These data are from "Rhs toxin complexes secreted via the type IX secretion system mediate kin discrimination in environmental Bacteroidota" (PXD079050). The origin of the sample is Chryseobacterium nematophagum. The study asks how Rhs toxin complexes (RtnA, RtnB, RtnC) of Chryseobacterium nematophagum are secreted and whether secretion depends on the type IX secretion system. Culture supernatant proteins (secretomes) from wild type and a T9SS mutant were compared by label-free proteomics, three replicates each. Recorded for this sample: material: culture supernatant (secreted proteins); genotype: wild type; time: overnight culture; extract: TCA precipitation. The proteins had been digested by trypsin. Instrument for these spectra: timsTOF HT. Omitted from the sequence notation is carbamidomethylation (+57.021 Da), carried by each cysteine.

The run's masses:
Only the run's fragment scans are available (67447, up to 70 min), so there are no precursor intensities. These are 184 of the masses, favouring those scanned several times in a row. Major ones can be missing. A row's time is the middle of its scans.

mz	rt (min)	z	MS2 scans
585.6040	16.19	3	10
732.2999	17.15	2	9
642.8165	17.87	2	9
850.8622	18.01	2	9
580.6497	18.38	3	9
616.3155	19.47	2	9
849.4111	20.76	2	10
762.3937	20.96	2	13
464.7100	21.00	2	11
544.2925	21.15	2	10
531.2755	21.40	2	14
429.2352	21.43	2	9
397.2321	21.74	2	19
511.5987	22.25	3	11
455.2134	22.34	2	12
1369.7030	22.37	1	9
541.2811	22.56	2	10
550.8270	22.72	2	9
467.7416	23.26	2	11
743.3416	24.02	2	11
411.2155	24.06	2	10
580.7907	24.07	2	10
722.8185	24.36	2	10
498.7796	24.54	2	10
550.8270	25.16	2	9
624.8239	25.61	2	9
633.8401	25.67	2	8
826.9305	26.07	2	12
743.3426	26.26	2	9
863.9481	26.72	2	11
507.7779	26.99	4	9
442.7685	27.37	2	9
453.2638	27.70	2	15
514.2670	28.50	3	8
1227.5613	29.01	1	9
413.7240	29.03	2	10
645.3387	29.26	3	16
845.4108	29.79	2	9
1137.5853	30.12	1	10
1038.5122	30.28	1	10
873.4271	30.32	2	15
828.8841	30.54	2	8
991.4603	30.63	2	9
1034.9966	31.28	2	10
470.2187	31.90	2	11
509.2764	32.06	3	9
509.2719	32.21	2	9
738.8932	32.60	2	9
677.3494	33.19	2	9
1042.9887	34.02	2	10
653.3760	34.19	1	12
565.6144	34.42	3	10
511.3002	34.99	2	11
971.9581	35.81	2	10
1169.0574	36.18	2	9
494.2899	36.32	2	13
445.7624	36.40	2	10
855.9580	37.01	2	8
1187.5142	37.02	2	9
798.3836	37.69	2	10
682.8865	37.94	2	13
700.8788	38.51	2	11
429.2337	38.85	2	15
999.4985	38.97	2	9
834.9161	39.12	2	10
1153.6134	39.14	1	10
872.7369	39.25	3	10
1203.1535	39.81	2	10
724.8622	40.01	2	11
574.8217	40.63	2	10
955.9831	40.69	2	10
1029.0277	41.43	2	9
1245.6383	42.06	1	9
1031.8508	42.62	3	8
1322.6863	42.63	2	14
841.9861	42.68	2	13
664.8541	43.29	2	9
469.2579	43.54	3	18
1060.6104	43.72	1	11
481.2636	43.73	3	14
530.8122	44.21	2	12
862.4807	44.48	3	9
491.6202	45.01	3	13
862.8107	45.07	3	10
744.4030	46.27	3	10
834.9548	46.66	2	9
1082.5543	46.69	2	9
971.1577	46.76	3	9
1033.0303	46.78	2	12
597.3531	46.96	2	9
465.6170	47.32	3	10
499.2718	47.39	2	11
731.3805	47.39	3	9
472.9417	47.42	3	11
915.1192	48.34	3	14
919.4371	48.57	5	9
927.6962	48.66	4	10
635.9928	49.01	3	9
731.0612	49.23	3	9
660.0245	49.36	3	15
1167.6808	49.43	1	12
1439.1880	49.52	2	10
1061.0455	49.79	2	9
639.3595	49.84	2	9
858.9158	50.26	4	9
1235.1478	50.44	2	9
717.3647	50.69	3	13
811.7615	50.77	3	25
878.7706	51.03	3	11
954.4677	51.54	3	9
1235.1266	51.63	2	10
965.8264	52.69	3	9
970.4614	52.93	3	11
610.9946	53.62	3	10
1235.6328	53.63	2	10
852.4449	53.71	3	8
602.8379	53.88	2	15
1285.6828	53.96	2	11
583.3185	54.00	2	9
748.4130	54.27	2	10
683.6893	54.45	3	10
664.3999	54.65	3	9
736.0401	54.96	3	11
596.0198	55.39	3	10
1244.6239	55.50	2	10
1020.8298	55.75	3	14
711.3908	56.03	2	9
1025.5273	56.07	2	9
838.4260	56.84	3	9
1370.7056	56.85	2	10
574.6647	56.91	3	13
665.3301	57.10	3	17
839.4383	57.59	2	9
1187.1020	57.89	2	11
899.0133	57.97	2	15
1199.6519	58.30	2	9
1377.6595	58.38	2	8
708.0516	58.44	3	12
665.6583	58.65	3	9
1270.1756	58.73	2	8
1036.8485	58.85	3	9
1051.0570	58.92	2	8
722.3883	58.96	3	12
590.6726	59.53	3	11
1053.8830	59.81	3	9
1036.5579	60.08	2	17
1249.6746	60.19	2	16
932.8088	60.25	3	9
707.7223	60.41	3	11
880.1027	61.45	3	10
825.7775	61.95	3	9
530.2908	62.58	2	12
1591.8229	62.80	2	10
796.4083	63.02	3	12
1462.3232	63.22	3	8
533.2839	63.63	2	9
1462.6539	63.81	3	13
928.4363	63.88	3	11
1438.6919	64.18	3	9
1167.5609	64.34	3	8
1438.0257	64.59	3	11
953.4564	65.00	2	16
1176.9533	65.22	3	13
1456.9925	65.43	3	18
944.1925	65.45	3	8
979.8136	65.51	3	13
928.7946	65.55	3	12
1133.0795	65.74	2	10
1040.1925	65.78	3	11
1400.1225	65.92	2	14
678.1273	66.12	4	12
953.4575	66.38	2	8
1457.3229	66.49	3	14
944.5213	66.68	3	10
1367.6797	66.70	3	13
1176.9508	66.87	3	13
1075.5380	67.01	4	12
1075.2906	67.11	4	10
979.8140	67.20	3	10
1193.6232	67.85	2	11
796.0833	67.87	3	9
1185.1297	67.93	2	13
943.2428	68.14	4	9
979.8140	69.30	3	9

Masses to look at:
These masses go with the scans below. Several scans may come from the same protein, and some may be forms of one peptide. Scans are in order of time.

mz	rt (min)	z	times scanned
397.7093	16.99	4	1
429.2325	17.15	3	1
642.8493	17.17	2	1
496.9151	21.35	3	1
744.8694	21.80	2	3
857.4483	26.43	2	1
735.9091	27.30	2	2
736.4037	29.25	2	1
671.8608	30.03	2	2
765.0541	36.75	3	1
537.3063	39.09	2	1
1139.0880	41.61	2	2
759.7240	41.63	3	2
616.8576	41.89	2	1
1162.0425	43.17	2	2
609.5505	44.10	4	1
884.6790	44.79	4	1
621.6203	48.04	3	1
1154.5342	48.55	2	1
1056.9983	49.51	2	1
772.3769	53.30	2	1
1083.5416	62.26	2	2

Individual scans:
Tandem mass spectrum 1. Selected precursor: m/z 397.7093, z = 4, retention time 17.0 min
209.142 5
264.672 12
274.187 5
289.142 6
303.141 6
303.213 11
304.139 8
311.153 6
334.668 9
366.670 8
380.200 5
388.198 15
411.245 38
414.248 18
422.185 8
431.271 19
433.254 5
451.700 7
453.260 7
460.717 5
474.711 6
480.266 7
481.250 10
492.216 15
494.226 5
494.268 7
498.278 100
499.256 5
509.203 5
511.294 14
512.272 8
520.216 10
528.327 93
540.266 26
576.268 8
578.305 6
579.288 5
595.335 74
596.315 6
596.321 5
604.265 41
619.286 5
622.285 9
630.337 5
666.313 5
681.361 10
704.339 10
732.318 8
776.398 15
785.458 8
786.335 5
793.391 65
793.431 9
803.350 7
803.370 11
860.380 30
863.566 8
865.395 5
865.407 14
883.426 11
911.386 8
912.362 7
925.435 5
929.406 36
Peak assignments: 303.213 -> y2 | 304.139 -> b2 | 366.670 -> b5^2+ | 414.248 -> y3-17 | 422.185 -> b7-17^2+ | 431.271 -> y3 | 511.294 -> y4-17 | 528.327 -> y4 | 540.266 -> b4-64 | 576.268 -> a4 | 579.288 -> b10^2+ | 604.265 -> b4 | 732.318 -> b5 | 785.458 -> y7 | 786.335 -> b6-17 | 803.370 -> b6 | 860.380 -> b7 | 929.406 -> b8-18
What it could be:
- M(+15.99)RYHQAGSIPQKR | 99%
From: Homogentisate 1,2-dioxygenase (D1632_15070, A0A3M7L9I7)

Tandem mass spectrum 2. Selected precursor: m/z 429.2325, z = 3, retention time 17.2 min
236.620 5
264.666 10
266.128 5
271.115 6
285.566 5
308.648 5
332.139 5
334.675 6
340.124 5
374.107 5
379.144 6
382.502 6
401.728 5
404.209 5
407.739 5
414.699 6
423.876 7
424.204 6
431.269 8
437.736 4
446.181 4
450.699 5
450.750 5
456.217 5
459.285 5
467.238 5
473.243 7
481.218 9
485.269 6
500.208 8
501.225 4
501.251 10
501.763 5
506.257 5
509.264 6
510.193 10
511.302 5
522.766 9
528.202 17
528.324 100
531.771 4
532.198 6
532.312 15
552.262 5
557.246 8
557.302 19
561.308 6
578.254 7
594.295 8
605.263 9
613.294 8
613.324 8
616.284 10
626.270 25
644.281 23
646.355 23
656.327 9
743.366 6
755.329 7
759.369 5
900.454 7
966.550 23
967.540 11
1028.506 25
Peak assignments: 264.666 -> y4^2+ | 431.269 -> y3 | 511.302 -> y4-17 | 528.324 -> y4 | 557.246 -> b5 | 561.308 -> y10^2+ | 616.284 -> a6 | 626.270 -> b6-18 | 644.281 -> b6 | 966.550 -> y9-18 | 967.540 -> y9-17
What it could be:
- YHQAGSIPQKR selected as M+1 | 98%
From: Homogentisate 1,2-dioxygenase (D1632_15070, A0A3M7L9I7)

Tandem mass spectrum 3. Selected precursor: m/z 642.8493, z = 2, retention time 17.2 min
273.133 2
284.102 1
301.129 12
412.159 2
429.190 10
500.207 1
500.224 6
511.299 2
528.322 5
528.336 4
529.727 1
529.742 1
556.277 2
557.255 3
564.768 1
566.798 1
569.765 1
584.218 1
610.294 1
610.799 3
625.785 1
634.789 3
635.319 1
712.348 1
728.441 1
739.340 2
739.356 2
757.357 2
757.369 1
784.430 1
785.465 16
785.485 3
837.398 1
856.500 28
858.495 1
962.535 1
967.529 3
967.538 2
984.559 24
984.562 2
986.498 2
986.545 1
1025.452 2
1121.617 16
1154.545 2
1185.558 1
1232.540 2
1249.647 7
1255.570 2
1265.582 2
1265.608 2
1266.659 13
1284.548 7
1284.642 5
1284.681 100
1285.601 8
Against scan 1, this peptide measures about 303.12 Da lighter. Recurring here: that scan's y4 and y7. Shifted by that mass: scan 1's b5 to 429.190 (b3 here).
Peak assignments: 273.133 -> a2 | 301.129 -> b2 | 412.159 -> b3-17 | 429.190 -> b3 | 500.224 -> b4 | 511.299 -> y4-17 | 528.322 -> y4 | 728.441 -> y6 | 739.356 -> b7-18 | 757.369 -> b7 | 785.465 -> y7 | 837.398 -> b8-17 | 856.500 -> y8 | 967.529 -> y9-17 | 984.559 -> y9 | 1121.617 -> y10 | 1284.681 -> precursor
What it could be:
- YHQAGSIPQKR | 99%
From: Homogentisate 1,2-dioxygenase (D1632_15070, A0A3M7L9I7)

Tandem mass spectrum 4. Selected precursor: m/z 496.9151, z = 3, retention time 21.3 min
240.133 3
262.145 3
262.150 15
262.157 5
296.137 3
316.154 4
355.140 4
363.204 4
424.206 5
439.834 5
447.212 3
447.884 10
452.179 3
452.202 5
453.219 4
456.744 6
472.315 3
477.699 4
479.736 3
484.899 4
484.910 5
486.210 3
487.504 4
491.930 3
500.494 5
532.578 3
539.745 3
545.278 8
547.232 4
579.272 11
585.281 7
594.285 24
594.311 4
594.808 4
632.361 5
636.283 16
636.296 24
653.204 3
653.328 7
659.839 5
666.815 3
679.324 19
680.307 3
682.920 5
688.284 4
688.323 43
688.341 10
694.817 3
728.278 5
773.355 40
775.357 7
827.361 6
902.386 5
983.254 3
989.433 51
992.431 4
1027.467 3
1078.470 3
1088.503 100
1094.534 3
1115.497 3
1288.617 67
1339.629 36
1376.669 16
Peak assignments: 262.150 -> y2 | 296.137 -> internal HGT | 486.210 -> y9-18^2+ | 579.272 -> y5 | 585.281 -> y11-18^2+ | 594.285 -> y11^2+ | 636.296 -> y6 | 679.324 -> y13-18^2+ | 688.323 -> y13^2+ | 773.355 -> y7 | 902.386 -> y8 | 989.433 -> y9 | 1088.503 -> y10 | 1094.534 -> b11-18 | 1288.617 -> y12
What it could be:
- LSTVVSEHGTTDSR | 99%
From: T9SS C-terminal target domain-containing protein (D1632_09960, A0A3M7LEH2)

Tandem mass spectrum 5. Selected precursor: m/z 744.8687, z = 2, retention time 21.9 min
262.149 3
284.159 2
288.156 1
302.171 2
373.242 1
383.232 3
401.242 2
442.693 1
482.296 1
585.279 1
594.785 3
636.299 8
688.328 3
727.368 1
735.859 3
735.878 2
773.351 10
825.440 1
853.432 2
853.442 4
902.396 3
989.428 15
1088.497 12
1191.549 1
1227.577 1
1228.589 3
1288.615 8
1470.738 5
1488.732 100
The same neutral mass as scan 4, in a different charge state. Recurring here: scan 4's y2, y6, y7, y8, y9, y10, y12 and y13^2+.
Peak assignments: 262.149 -> y2 | 284.159 -> b3-18 | 288.156 -> internal STV | 302.171 -> b3 | 373.242 -> a4 | 383.232 -> b4-18 | 401.242 -> b4 | 442.693 -> y8-18^2+ | 482.296 -> b5-18 | 585.279 -> y11-18^2+ | 636.299 -> y6 | 688.328 -> y13^2+ | 735.859 -> precursor-18^2+ | 773.351 -> y7 | 853.442 -> b8 | 902.396 -> y8 | 989.428 -> y9 | 1088.497 -> y10 | 1227.577 -> b12 | 1288.615 -> y12 | 1488.732 -> precursor
What it could be:
- LSTVVSEHGTTDSR | 99%
From: T9SS C-terminal target domain-containing protein (D1632_09960, A0A3M7LEH2)

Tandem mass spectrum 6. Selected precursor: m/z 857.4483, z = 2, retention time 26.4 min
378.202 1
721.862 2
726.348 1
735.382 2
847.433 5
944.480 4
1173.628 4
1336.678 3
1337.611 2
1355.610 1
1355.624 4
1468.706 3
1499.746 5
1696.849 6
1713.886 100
Peak assignments: 378.202 -> b3 | 726.348 -> b12-17^2+ | 944.480 -> y8 | 1173.628 -> y10 | 1336.678 -> y11 | 1337.611 -> b11-18 | 1355.624 -> b11 | 1468.706 -> b12 | 1499.746 -> y12 | 1713.886 -> precursor
What it could be:
- ITYYTKNENNNLVK | 90%
From: T9SS C-terminal target domain-containing protein (D1632_09960, A0A3M7LEH2)

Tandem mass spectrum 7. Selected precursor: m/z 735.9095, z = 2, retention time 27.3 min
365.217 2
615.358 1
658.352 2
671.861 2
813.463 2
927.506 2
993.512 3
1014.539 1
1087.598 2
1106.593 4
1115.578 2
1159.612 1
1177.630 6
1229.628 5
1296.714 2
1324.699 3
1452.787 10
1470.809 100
Peak assignments: 365.217 -> y3 | 615.358 -> y5 | 658.352 -> b6 | 671.861 -> y12^2+ | 813.463 -> y7 | 927.506 -> y8 | 993.512 -> b9 | 1014.539 -> y9 | 1106.593 -> b10 | 1115.578 -> y10 | 1159.612 -> b11-18 | 1177.630 -> b11 | 1229.628 -> y11 | 1296.714 -> a12 | 1324.699 -> b12 | 1470.809 -> precursor
What it could be:
- KLNTSNPTHLAFK | 99%
From: T9SS C-terminal target domain-containing protein (D1632_09960, A0A3M7LEH2)

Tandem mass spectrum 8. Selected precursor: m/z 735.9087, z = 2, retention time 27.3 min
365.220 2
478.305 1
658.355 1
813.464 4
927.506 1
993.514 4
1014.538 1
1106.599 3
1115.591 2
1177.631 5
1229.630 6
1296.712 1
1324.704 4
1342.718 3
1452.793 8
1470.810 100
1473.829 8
Same precursor as scan 7 and at about the same time. Recurring here: scan 7's b11, b12, y3, y7, y8, y9, y10 and y11.
Peak assignments: 365.220 -> y3 | 478.305 -> y4 | 658.355 -> b6 | 813.464 -> y7 | 927.506 -> y8 | 993.514 -> b9 | 1014.538 -> y9 | 1106.599 -> b10 | 1115.591 -> y10 | 1177.631 -> b11 | 1229.630 -> y11 | 1296.712 -> a12 | 1324.704 -> b12 | 1342.718 -> y12 | 1470.810 -> precursor
What it could be:
- KLNTSNPTHLAFK | 99%
From: T9SS C-terminal target domain-containing protein (D1632_09960, A0A3M7LEH2)

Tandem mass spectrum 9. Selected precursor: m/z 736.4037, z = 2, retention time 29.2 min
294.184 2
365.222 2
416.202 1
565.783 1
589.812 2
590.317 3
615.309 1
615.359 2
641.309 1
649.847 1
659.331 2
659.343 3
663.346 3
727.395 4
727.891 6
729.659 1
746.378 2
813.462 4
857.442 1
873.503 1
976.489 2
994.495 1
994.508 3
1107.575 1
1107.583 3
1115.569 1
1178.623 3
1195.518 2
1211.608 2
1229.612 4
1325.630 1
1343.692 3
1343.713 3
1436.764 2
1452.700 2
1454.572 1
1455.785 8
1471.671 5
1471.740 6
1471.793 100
Peak assignments: 294.184 -> y2 | 365.222 -> y3 | 589.812 -> b11^2+ | 615.359 -> y5 | 659.331 -> b6 | 663.346 -> b12^2+ | 727.395 -> precursor-18^2+ | 727.891 -> precursor-17^2+ | 813.462 -> y7 | 857.442 -> b8 | 976.489 -> b9-18 | 994.495 -> b9 | 1107.575 -> b10 | 1115.569 -> y10 | 1178.623 -> b11 | 1343.692 -> y12 | 1471.793 -> precursor
What it could be:
- KLN(+0.98)TSNPTHLAFK | 25%
From: T9SS C-terminal target domain-containing protein (D1632_09960, A0A3M7LEH2), if the peptide is right

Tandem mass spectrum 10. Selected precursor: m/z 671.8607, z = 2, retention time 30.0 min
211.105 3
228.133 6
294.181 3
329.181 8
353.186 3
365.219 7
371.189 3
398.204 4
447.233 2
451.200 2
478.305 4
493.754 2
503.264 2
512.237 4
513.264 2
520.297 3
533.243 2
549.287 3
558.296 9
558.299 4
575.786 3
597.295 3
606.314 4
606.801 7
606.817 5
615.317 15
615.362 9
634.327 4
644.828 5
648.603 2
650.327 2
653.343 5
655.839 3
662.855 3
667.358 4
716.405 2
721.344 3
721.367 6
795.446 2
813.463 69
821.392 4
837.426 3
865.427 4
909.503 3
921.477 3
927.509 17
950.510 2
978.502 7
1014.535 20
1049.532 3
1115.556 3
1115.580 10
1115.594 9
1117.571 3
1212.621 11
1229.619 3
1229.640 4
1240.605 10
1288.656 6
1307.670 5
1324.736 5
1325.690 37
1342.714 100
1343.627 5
Against scan 8, this peptide measures about 128.10 Da lighter. The peaks in common include that scan's y3, y4, y7, y8, y9, y10 and y11. Moved by the same mass: scan 8's b9 to 865.427 (b8 here), b10 to 978.502 (b9 here), b11 to 1049.532 (b10 here).
Peak assignments: 211.105 -> b2-17 | 228.133 -> b2 | 294.181 -> y2 | 329.181 -> b3 | 365.219 -> y3 | 398.204 -> b4-18 | 478.305 -> y4 | 512.237 -> b5-18 | 549.287 -> y10-18^2+ | 558.296 -> y10^2+ | 606.314 -> y11-18^2+ | 606.801 -> y11-17^2+ | 606.817 -> y11-18^2+ isotope | 615.317 -> y11^2+ | 615.362 -> y5 | 662.855 -> precursor-18^2+ | 667.358 -> internal PTHLAF | 716.405 -> y6 | 795.446 -> y7-18 | 813.463 -> y7 | 837.426 -> a8 | 865.427 -> b8 | 909.503 -> y8-18 | 927.509 -> y8 | 950.510 -> a9 | 978.502 -> b9 | 1014.535 -> y9 | 1049.532 -> b10 | 1115.580 -> y10 | 1229.619 -> y11 | 1342.714 -> precursor
What it could be:
- LNTSNPTHLAFK | 99%
From: T9SS C-terminal target domain-containing protein (D1632_09960, A0A3M7LEH2)

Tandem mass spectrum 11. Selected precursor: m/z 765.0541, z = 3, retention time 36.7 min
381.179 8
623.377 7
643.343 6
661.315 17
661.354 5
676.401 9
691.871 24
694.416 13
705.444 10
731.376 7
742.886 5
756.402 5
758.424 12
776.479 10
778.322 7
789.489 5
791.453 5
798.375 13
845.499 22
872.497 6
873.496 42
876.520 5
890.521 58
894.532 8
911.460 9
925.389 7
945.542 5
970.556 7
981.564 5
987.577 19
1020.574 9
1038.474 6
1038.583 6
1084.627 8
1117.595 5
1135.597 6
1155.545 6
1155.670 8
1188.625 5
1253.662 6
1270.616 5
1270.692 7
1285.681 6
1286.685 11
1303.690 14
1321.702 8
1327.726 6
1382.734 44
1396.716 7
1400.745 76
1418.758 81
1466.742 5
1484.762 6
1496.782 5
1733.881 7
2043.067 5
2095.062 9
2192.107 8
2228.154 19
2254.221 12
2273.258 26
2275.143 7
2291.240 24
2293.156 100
Peak assignments: 661.315 -> y6 | 731.376 -> y20^3+ | 798.375 -> y7 | 911.460 -> y8 | 1733.881 -> y16 | 2095.062 -> y19 | 2192.107 -> y20 | 2293.156 -> precursor
What it could be:
- TPM(+15.99)TLGHSTVDLIIHPDNTSK | 90%
From: T9SS C-terminal target domain-containing protein (D1632_09960, A0A3M7LEH2)

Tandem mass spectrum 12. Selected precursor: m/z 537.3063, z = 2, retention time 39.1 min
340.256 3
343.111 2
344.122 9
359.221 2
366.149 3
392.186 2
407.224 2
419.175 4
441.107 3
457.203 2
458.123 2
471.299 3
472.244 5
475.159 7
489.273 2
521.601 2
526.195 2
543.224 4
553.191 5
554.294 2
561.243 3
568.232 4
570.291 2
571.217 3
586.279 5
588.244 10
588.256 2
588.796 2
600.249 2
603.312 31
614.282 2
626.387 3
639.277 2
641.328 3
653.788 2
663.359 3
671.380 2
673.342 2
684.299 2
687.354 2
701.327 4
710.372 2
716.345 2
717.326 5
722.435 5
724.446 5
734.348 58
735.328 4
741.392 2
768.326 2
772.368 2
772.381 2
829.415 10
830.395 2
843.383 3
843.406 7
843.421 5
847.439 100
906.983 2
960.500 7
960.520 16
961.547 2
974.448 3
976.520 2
Peak assignments: 340.256 -> b3 | 344.122 -> internal NND | 457.203 -> internal NNDL | 471.299 -> b4 | 472.244 -> y4-17 | 475.159 -> internal MNND | 489.273 -> y4 | 586.279 -> y5-17 | 603.312 -> y5 | 716.345 -> y6-18 | 717.326 -> y6-17 | 734.348 -> y6 | 829.415 -> y7-18 | 830.395 -> y7-17 | 847.439 -> y7 | 960.520 -> y8
What it could be:
- ILLMNNDLK | 99%
From: Homogentisate 1,2-dioxygenase (D1632_15070, A0A3M7L9I7)

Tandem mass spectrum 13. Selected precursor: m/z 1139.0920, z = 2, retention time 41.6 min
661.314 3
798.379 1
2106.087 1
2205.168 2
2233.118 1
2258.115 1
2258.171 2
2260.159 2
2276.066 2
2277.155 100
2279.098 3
Peak assignments: 661.314 -> y6 | 798.379 -> y7 | 2277.155 -> precursor
What it could be:
- TPMTLGHSTVDLIIHPDNTSK | 60%
From: T9SS C-terminal target domain-containing protein (D1632_09960, A0A3M7LEH2), if the peptide is right

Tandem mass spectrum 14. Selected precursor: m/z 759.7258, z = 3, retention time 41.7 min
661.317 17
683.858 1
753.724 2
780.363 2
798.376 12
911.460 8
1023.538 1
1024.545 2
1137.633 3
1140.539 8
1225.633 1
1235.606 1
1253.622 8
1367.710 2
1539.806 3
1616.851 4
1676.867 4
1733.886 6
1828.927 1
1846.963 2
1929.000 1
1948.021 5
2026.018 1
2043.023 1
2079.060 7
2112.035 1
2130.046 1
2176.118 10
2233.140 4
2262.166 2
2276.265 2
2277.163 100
Against scan 11, the neutral mass is about 15.98 Da lighter. Shared peaks include that scan's y6, y7, y8 and y16. Moved by the same mass: scan 11's y19 to 2079.060, y20 to 2176.118.
Peak assignments: 661.317 -> y6 | 683.858 -> b13^2+ | 753.724 -> precursor-18^3+ | 780.363 -> y7-18 | 798.376 -> y7 | 911.460 -> y8 | 1024.545 -> y9 | 1137.633 -> y10 | 1140.539 -> b11 | 1225.633 -> a12 | 1235.606 -> b12-18 | 1253.622 -> b12 | 1539.806 -> y14 | 1616.851 -> b15 | 1676.867 -> y15 | 1733.886 -> y16 | 1828.927 -> b17 | 1846.963 -> y17 | 1948.021 -> y18 | 2026.018 -> b19-18 | 2079.060 -> y19 | 2176.118 -> y20 | 2277.163 -> precursor
What it could be:
- TPMTLGHSTVDLIIHPDNTSK | 99%
From: T9SS C-terminal target domain-containing protein (D1632_09960, A0A3M7LEH2)

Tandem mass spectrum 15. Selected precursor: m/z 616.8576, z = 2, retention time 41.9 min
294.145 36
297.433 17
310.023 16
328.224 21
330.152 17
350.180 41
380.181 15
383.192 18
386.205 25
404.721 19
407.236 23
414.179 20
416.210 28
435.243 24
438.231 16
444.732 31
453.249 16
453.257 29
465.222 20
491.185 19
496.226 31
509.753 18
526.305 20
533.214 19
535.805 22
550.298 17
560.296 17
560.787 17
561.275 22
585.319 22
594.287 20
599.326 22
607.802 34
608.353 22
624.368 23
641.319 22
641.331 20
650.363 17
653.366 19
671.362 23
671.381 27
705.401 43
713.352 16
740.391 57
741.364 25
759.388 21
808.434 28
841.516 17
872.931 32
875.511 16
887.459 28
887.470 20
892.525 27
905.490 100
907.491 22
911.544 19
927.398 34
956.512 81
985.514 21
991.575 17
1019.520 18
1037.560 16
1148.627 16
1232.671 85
Peak assignments: 328.224 -> b3 | 404.721 -> y6^2+ | 444.732 -> y7-17^2+ | 453.249 -> y7^2+ | 608.353 -> precursor-17^2+ | 653.366 -> y5-18 | 671.381 -> y5 | 808.434 -> y6 | 887.470 -> y7-18 | 905.490 -> y7
What it could be:
- TILPHFYTLK | 90%
From: 3-hydroxyacyl-ACP dehydratase (D1632_00775, A0A3M7LEU7)

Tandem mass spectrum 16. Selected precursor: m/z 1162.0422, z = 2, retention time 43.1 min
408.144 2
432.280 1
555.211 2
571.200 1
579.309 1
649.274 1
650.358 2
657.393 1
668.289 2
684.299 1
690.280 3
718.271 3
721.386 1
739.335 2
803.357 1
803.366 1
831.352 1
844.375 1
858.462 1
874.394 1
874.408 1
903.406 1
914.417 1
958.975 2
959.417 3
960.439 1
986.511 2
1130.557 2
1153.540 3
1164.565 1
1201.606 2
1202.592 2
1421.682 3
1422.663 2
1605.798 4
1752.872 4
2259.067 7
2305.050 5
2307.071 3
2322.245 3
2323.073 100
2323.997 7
Peak assignments: 408.144 -> b3 | 432.280 -> y4 | 571.200 -> b4 | 579.309 -> y5 | 650.358 -> y6 | 657.393 -> y7-64 | 690.280 -> a5 | 718.271 -> b5 | 721.386 -> y7 | 803.357 -> a6 | 831.352 -> b6 | 858.462 -> y8 | 959.417 -> b8 | 986.511 -> y10 | 1153.540 -> precursor-17^2+ | 1201.606 -> y12 | 1421.682 -> y14 | 1605.798 -> y16 | 1752.872 -> y17 | 2323.073 -> precursor
What it could be:
- YDEYFLAGYSQGAHAAM(+15.99)ATLK | 99%
From: T9SS C-terminal target domain-containing protein (D1632_09960, A0A3M7LEH2)

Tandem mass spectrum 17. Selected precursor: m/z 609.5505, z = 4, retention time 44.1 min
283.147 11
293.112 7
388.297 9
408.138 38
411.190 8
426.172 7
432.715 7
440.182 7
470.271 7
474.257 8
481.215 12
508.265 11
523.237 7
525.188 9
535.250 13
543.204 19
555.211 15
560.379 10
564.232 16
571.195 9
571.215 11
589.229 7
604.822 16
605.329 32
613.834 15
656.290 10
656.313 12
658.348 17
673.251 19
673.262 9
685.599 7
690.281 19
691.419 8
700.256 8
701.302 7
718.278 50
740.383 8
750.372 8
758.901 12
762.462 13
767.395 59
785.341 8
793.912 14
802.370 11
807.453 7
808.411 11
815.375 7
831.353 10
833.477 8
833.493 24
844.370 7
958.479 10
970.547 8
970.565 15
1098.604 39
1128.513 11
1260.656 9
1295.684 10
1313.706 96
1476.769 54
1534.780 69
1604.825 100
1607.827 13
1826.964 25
Relative to scan 16, the neutral mass is about 112.10 Da heavier. Shared peaks include scan 16's b3, b4, b5 and b6. Moved by the same mass: scan 16's y5 to 691.419 (y6 here), y6 to 762.462 (y7 here), y7 to 833.493 (y8 here), y8 to 970.547 (y9 here), y10 to 1098.604 (y11 here).
Peak assignments: 293.112 -> internal EY | 388.297 -> y3 | 408.138 -> b3 | 440.182 -> internal EYF | 555.211 -> internal DEYF | 560.379 -> y5 | 571.195 -> b4 | 604.822 -> y12-18^2+ | 605.329 -> y12-17^2+ | 613.834 -> y12^2+ | 690.281 -> a5 | 691.419 -> y6 | 700.256 -> b5-18 | 718.278 -> b5 | 762.462 -> y7 | 767.395 -> y15^2+ | 793.912 -> y16-18^2+ | 831.353 -> b6 | 833.493 -> y8 | 970.547 -> y9 | 1098.604 -> y11 | 1295.684 -> y13-18 | 1313.706 -> y13 | 1476.769 -> y14 | 1604.825 -> y16
What it could be:
- YDEYFLAGYSQGAHAAMATLKK | 99%
From: T9SS C-terminal target domain-containing protein (D1632_09960, A0A3M7LEH2)

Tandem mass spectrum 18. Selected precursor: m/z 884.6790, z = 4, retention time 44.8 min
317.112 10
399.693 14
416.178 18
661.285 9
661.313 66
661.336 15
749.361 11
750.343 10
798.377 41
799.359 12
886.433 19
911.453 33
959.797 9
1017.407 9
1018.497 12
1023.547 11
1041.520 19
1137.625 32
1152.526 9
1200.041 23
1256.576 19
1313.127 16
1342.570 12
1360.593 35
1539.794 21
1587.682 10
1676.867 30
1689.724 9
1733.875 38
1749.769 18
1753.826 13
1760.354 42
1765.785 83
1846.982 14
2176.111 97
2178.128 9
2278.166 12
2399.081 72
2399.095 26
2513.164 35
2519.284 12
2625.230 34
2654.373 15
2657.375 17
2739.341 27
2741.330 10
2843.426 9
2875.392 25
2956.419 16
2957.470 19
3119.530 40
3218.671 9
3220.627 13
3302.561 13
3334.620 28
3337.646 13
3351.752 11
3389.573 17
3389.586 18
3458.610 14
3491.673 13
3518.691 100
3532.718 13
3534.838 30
Against scan 14, the neutral mass is about 1258.53 Da heavier. Recurring here: that scan's y7, y8, y10, y14, y15, y16, y17 and y20. Moved by the same mass, divided by the ion's charge: that scan's b11 to 2399.081 (b21 here), b13^2+ to 1313.127 (b23^2+ here), b15 to 2875.392 (b25 here).
Peak assignments: 317.112 -> b3 | 399.693 -> y7^2+ | 416.178 -> b4 | 661.313 -> y6 | 798.377 -> y7 | 911.453 -> y8 | 1017.407 -> b8 | 1137.625 -> y10 | 1200.041 -> b21^2+ | 1256.576 -> b22^2+ | 1313.127 -> b23^2+ | 1342.570 -> b11-18 | 1360.593 -> b11 | 1539.794 -> y14 | 1676.867 -> y15 | 1689.724 -> b14 | 1733.875 -> y16 | 1846.982 -> y17 | 2176.111 -> y20 | 2399.081 -> b21 | 2519.284 -> y23 | 2625.230 -> b23 | 2875.392 -> b25 | 2957.470 -> y26 | 3302.561 -> b29 | 3334.620 -> y29 | 3389.586 -> b30
What it could be:
- SNDVYDWHNKTPMTLGHSTVDLIIHPDNTSK | 99%
From: T9SS C-terminal target domain-containing protein (D1632_09960, A0A3M7LEH2)

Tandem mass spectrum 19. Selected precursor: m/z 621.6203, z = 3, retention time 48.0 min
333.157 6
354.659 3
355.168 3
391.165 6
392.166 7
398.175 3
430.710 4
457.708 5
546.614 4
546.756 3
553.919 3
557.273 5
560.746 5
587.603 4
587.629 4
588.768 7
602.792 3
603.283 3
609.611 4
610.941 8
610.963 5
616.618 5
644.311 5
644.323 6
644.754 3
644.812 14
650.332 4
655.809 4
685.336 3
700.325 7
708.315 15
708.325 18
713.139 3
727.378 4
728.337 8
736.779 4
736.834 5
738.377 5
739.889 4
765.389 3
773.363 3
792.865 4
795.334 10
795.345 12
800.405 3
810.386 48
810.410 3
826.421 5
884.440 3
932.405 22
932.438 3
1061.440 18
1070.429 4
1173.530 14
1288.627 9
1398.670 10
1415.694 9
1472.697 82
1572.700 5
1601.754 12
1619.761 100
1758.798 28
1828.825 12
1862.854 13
Peak assignments: 333.157 -> internal FGQ | 354.659 -> y5^2+ | 391.165 -> b3 | 398.175 -> y6^2+ | 457.708 -> y7-18^2+ | 644.311 -> y10^2+ | 700.325 -> b12^2+ | 708.315 -> y5 | 728.337 -> y12-17^2+ | 795.345 -> y6 | 810.386 -> y13^2+ | 932.405 -> y7 | 1061.440 -> y8 | 1398.670 -> y11-17 | 1415.694 -> y11 | 1472.697 -> y12 | 1601.754 -> y13-18 | 1619.761 -> y13 | 1862.854 -> precursor
What it could be:
- NEFGQLLEHSPFCER | 99%
From: Homogentisate 1,2-dioxygenase (D1632_15070, A0A3M7L9I7)

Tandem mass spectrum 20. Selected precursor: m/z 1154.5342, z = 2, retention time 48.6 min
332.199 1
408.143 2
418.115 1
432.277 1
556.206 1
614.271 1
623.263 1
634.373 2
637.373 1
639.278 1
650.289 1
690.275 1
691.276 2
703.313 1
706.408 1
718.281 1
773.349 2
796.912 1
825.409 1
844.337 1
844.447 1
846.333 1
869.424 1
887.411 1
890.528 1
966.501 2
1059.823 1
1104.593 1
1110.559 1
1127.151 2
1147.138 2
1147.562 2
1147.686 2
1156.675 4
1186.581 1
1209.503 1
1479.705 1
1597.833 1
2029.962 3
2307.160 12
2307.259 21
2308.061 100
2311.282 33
Compared with scan 16, this peptide measures about 15.02 Da lighter. Shared peaks include scan 16's b3, b5 and y4. Moved by the same mass: that scan's y12 to 1186.581.
Peak assignments: 408.143 -> b3 | 432.277 -> y4 | 690.275 -> a5 | 718.281 -> b5 | 825.409 -> y8-17 | 869.424 -> y17^2+ | 1186.581 -> y12 | 1209.503 -> b10 | 2029.962 -> y19 | 2308.061 -> precursor
What it could be:
- YDEYFLAGYSQ(+0.98)GAHAAMATLK | 60%
From: T9SS C-terminal target domain-containing protein (D1632_09960, A0A3M7LEH2), if the peptide is right

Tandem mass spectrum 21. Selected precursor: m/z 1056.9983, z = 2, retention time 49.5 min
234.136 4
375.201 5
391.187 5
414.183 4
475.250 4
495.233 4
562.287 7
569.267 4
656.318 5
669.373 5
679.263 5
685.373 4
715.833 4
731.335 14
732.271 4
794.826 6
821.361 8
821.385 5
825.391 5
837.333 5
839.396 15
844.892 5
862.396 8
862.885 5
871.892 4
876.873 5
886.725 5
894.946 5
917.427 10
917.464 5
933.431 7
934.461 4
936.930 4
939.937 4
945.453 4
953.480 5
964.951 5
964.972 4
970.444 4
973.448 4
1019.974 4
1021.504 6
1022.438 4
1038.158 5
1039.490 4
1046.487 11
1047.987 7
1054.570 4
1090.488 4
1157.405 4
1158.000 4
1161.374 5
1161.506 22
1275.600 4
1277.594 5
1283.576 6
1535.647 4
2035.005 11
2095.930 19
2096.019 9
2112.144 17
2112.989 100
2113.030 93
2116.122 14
Peak assignments: 375.201 -> y3 | 731.335 -> y6 | 821.385 -> b7-18 | 839.396 -> b7 | 862.396 -> y15^2+ | 934.461 -> b8-18 | 1046.487 -> y9 | 1047.987 -> precursor-18^2+ | 1161.506 -> y10 | 2112.989 -> precursor
What it could be:
- ELFTSNFIN(+0.98)DVTNNQNNK | 85%
From: T9SS C-terminal target domain-containing protein (D1632_09960, A0A3M7LEH2)

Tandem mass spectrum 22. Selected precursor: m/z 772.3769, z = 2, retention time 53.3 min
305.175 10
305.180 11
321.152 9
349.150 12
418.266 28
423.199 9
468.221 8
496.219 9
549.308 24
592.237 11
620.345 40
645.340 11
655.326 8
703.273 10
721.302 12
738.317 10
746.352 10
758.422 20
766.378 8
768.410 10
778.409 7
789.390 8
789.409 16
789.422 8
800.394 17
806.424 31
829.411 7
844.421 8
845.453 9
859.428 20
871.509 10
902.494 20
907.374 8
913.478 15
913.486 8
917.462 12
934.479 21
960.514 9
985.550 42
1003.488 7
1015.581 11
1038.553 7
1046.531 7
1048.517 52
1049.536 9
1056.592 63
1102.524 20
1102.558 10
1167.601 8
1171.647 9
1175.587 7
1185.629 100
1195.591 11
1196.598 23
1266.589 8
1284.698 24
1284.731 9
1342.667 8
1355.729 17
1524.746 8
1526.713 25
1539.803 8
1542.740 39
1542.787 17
Peak assignments: 305.180 -> y3 | 349.150 -> b4 | 418.266 -> y4 | 468.221 -> a5 | 496.219 -> b5 | 549.308 -> y5 | 620.345 -> y6 | 721.302 -> b7-17 | 738.317 -> b7 | 789.390 -> y7-17 | 806.424 -> y7 | 907.374 -> b8-17 | 917.462 -> y8-17 | 934.479 -> y8 | 1048.517 -> y9 | 1195.591 -> y10 | 1342.667 -> y11
What it could be:
- SGGFFNQWAMLASK | 99%
From: T9SS C-terminal target domain-containing protein (D1632_09960, A0A3M7LEH2)

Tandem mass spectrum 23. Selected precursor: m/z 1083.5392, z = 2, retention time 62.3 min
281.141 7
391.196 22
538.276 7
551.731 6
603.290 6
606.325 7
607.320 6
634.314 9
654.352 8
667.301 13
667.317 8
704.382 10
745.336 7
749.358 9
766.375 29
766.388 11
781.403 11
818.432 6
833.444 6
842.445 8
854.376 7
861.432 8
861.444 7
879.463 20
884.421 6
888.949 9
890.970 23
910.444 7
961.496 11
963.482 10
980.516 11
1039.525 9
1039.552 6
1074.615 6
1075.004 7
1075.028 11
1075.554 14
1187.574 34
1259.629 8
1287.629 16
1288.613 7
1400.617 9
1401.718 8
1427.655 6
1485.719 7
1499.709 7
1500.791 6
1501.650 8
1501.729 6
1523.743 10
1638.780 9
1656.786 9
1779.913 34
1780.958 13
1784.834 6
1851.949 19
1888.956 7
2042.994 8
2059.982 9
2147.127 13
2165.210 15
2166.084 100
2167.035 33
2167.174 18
Peak assignments: 391.196 -> b3 | 538.276 -> b4 | 667.301 -> b5 | 749.358 -> b6-17 | 766.375 -> b6 | 861.444 -> b7-18 | 879.463 -> b7 | 963.482 -> b8-17 | 980.516 -> b8 | 1075.028 -> precursor-17^2+ | 1287.629 -> y10 | 1499.709 -> b12-18 | 1888.956 -> y15 | 2166.084 -> precursor
What it could be:
- NYIFEVITPYYNLQFNK | 90%
From: a variant or close relative of T9SS C-terminal target domain-containing protein (D1632_09960, A0A3M7LEH2)
Further peaks fit a co-eluting peptide: M(+15.99)DFSNASLGYLNATPAVTGPVDLNFTNTNYTIFQGTNNTK, 4+, precursor 1082.77. Ions: 634.314 -> y6 | 1400.617 -> b13 | 1501.650 -> b14 | 1501.729 -> y13

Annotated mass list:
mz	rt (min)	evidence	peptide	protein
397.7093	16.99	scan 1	M(+15.99)RYHQAGSIPQKR	Homogentisate 1,2-dioxygenase (A0A3M7L9I7)
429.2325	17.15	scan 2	YHQAGSIPQKR selected as M+1	Homogentisate 1,2-dioxygenase (A0A3M7L9I7)
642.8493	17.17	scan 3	YHQAGSIPQKR	Homogentisate 1,2-dioxygenase (A0A3M7L9I7)
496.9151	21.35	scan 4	LSTVVSEHGTTDSR	T9SS C-terminal target domain-containing protein (A0A3M7LEH2)
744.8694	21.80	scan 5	LSTVVSEHGTTDSR	T9SS C-terminal target domain-containing protein (A0A3M7LEH2)
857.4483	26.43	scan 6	ITYYTKNENNNLVK	T9SS C-terminal target domain-containing protein (A0A3M7LEH2)
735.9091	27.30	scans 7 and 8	KLNTSNPTHLAFK	T9SS C-terminal target domain-containing protein (A0A3M7LEH2)
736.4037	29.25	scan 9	KLN(+0.98)TSNPTHLAFK (only a guess)	T9SS C-terminal target domain-containing protein (A0A3M7LEH2), if the peptide is right
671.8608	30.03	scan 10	LNTSNPTHLAFK	T9SS C-terminal target domain-containing protein (A0A3M7LEH2)
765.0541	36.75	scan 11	TPM(+15.99)TLGHSTVDLIIHPDNTSK	T9SS C-terminal target domain-containing protein (A0A3M7LEH2)
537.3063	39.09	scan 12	ILLMNNDLK	Homogentisate 1,2-dioxygenase (A0A3M7L9I7)
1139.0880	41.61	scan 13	TPMTLGHSTVDLIIHPDNTSK (uncertain)	T9SS C-terminal target domain-containing protein (A0A3M7LEH2), if the peptide is right
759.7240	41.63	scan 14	TPMTLGHSTVDLIIHPDNTSK	T9SS C-terminal target domain-containing protein (A0A3M7LEH2)
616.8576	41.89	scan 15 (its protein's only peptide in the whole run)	TILPHFYTLK	3-hydroxyacyl-ACP dehydratase (A0A3M7LEU7) (rests on one peptide)
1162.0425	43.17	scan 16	YDEYFLAGYSQGAHAAM(+15.99)ATLK	T9SS C-terminal target domain-containing protein (A0A3M7LEH2)
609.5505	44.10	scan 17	YDEYFLAGYSQGAHAAMATLKK	T9SS C-terminal target domain-containing protein (A0A3M7LEH2)
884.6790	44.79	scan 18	SNDVYDWHNKTPMTLGHSTVDLIIHPDNTSK	T9SS C-terminal target domain-containing protein (A0A3M7LEH2)
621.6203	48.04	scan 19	NEFGQLLEHSPFCER	Homogentisate 1,2-dioxygenase (A0A3M7L9I7)
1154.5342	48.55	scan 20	YDEYFLAGYSQ(+0.98)GAHAAMATLK (uncertain)	T9SS C-terminal target domain-containing protein (A0A3M7LEH2), if the peptide is right
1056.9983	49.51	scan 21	ELFTSNFIN(+0.98)DVTNNQNNK	T9SS C-terminal target domain-containing protein (A0A3M7LEH2)
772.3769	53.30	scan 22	SGGFFNQWAMLASK	T9SS C-terminal target domain-containing protein (A0A3M7LEH2)
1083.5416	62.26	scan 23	NYIFEVITPYYNLQFNK	a variant or close relative of T9SS C-terminal target domain-containing protein (A0A3M7LEH2)

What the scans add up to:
- Scans 1, 2, 3, 12 and 19: 4 peptides of Homogentisate 1,2-dioxygenase (D1632_15070, A0A3M7L9I7). These scans cover residues 1-13, 92-100 and 183-197 of its 383 residues.
- Scans 4, 5, 6, 7, 8, 10, 11, 14, 16, 17, 18, 21, 22 and 23: 11 peptides of T9SS C-terminal target domain-containing protein (D1632_09960, A0A3M7LEH2) or of its close relatives. Scans 9, 13 and 20 may belong here too.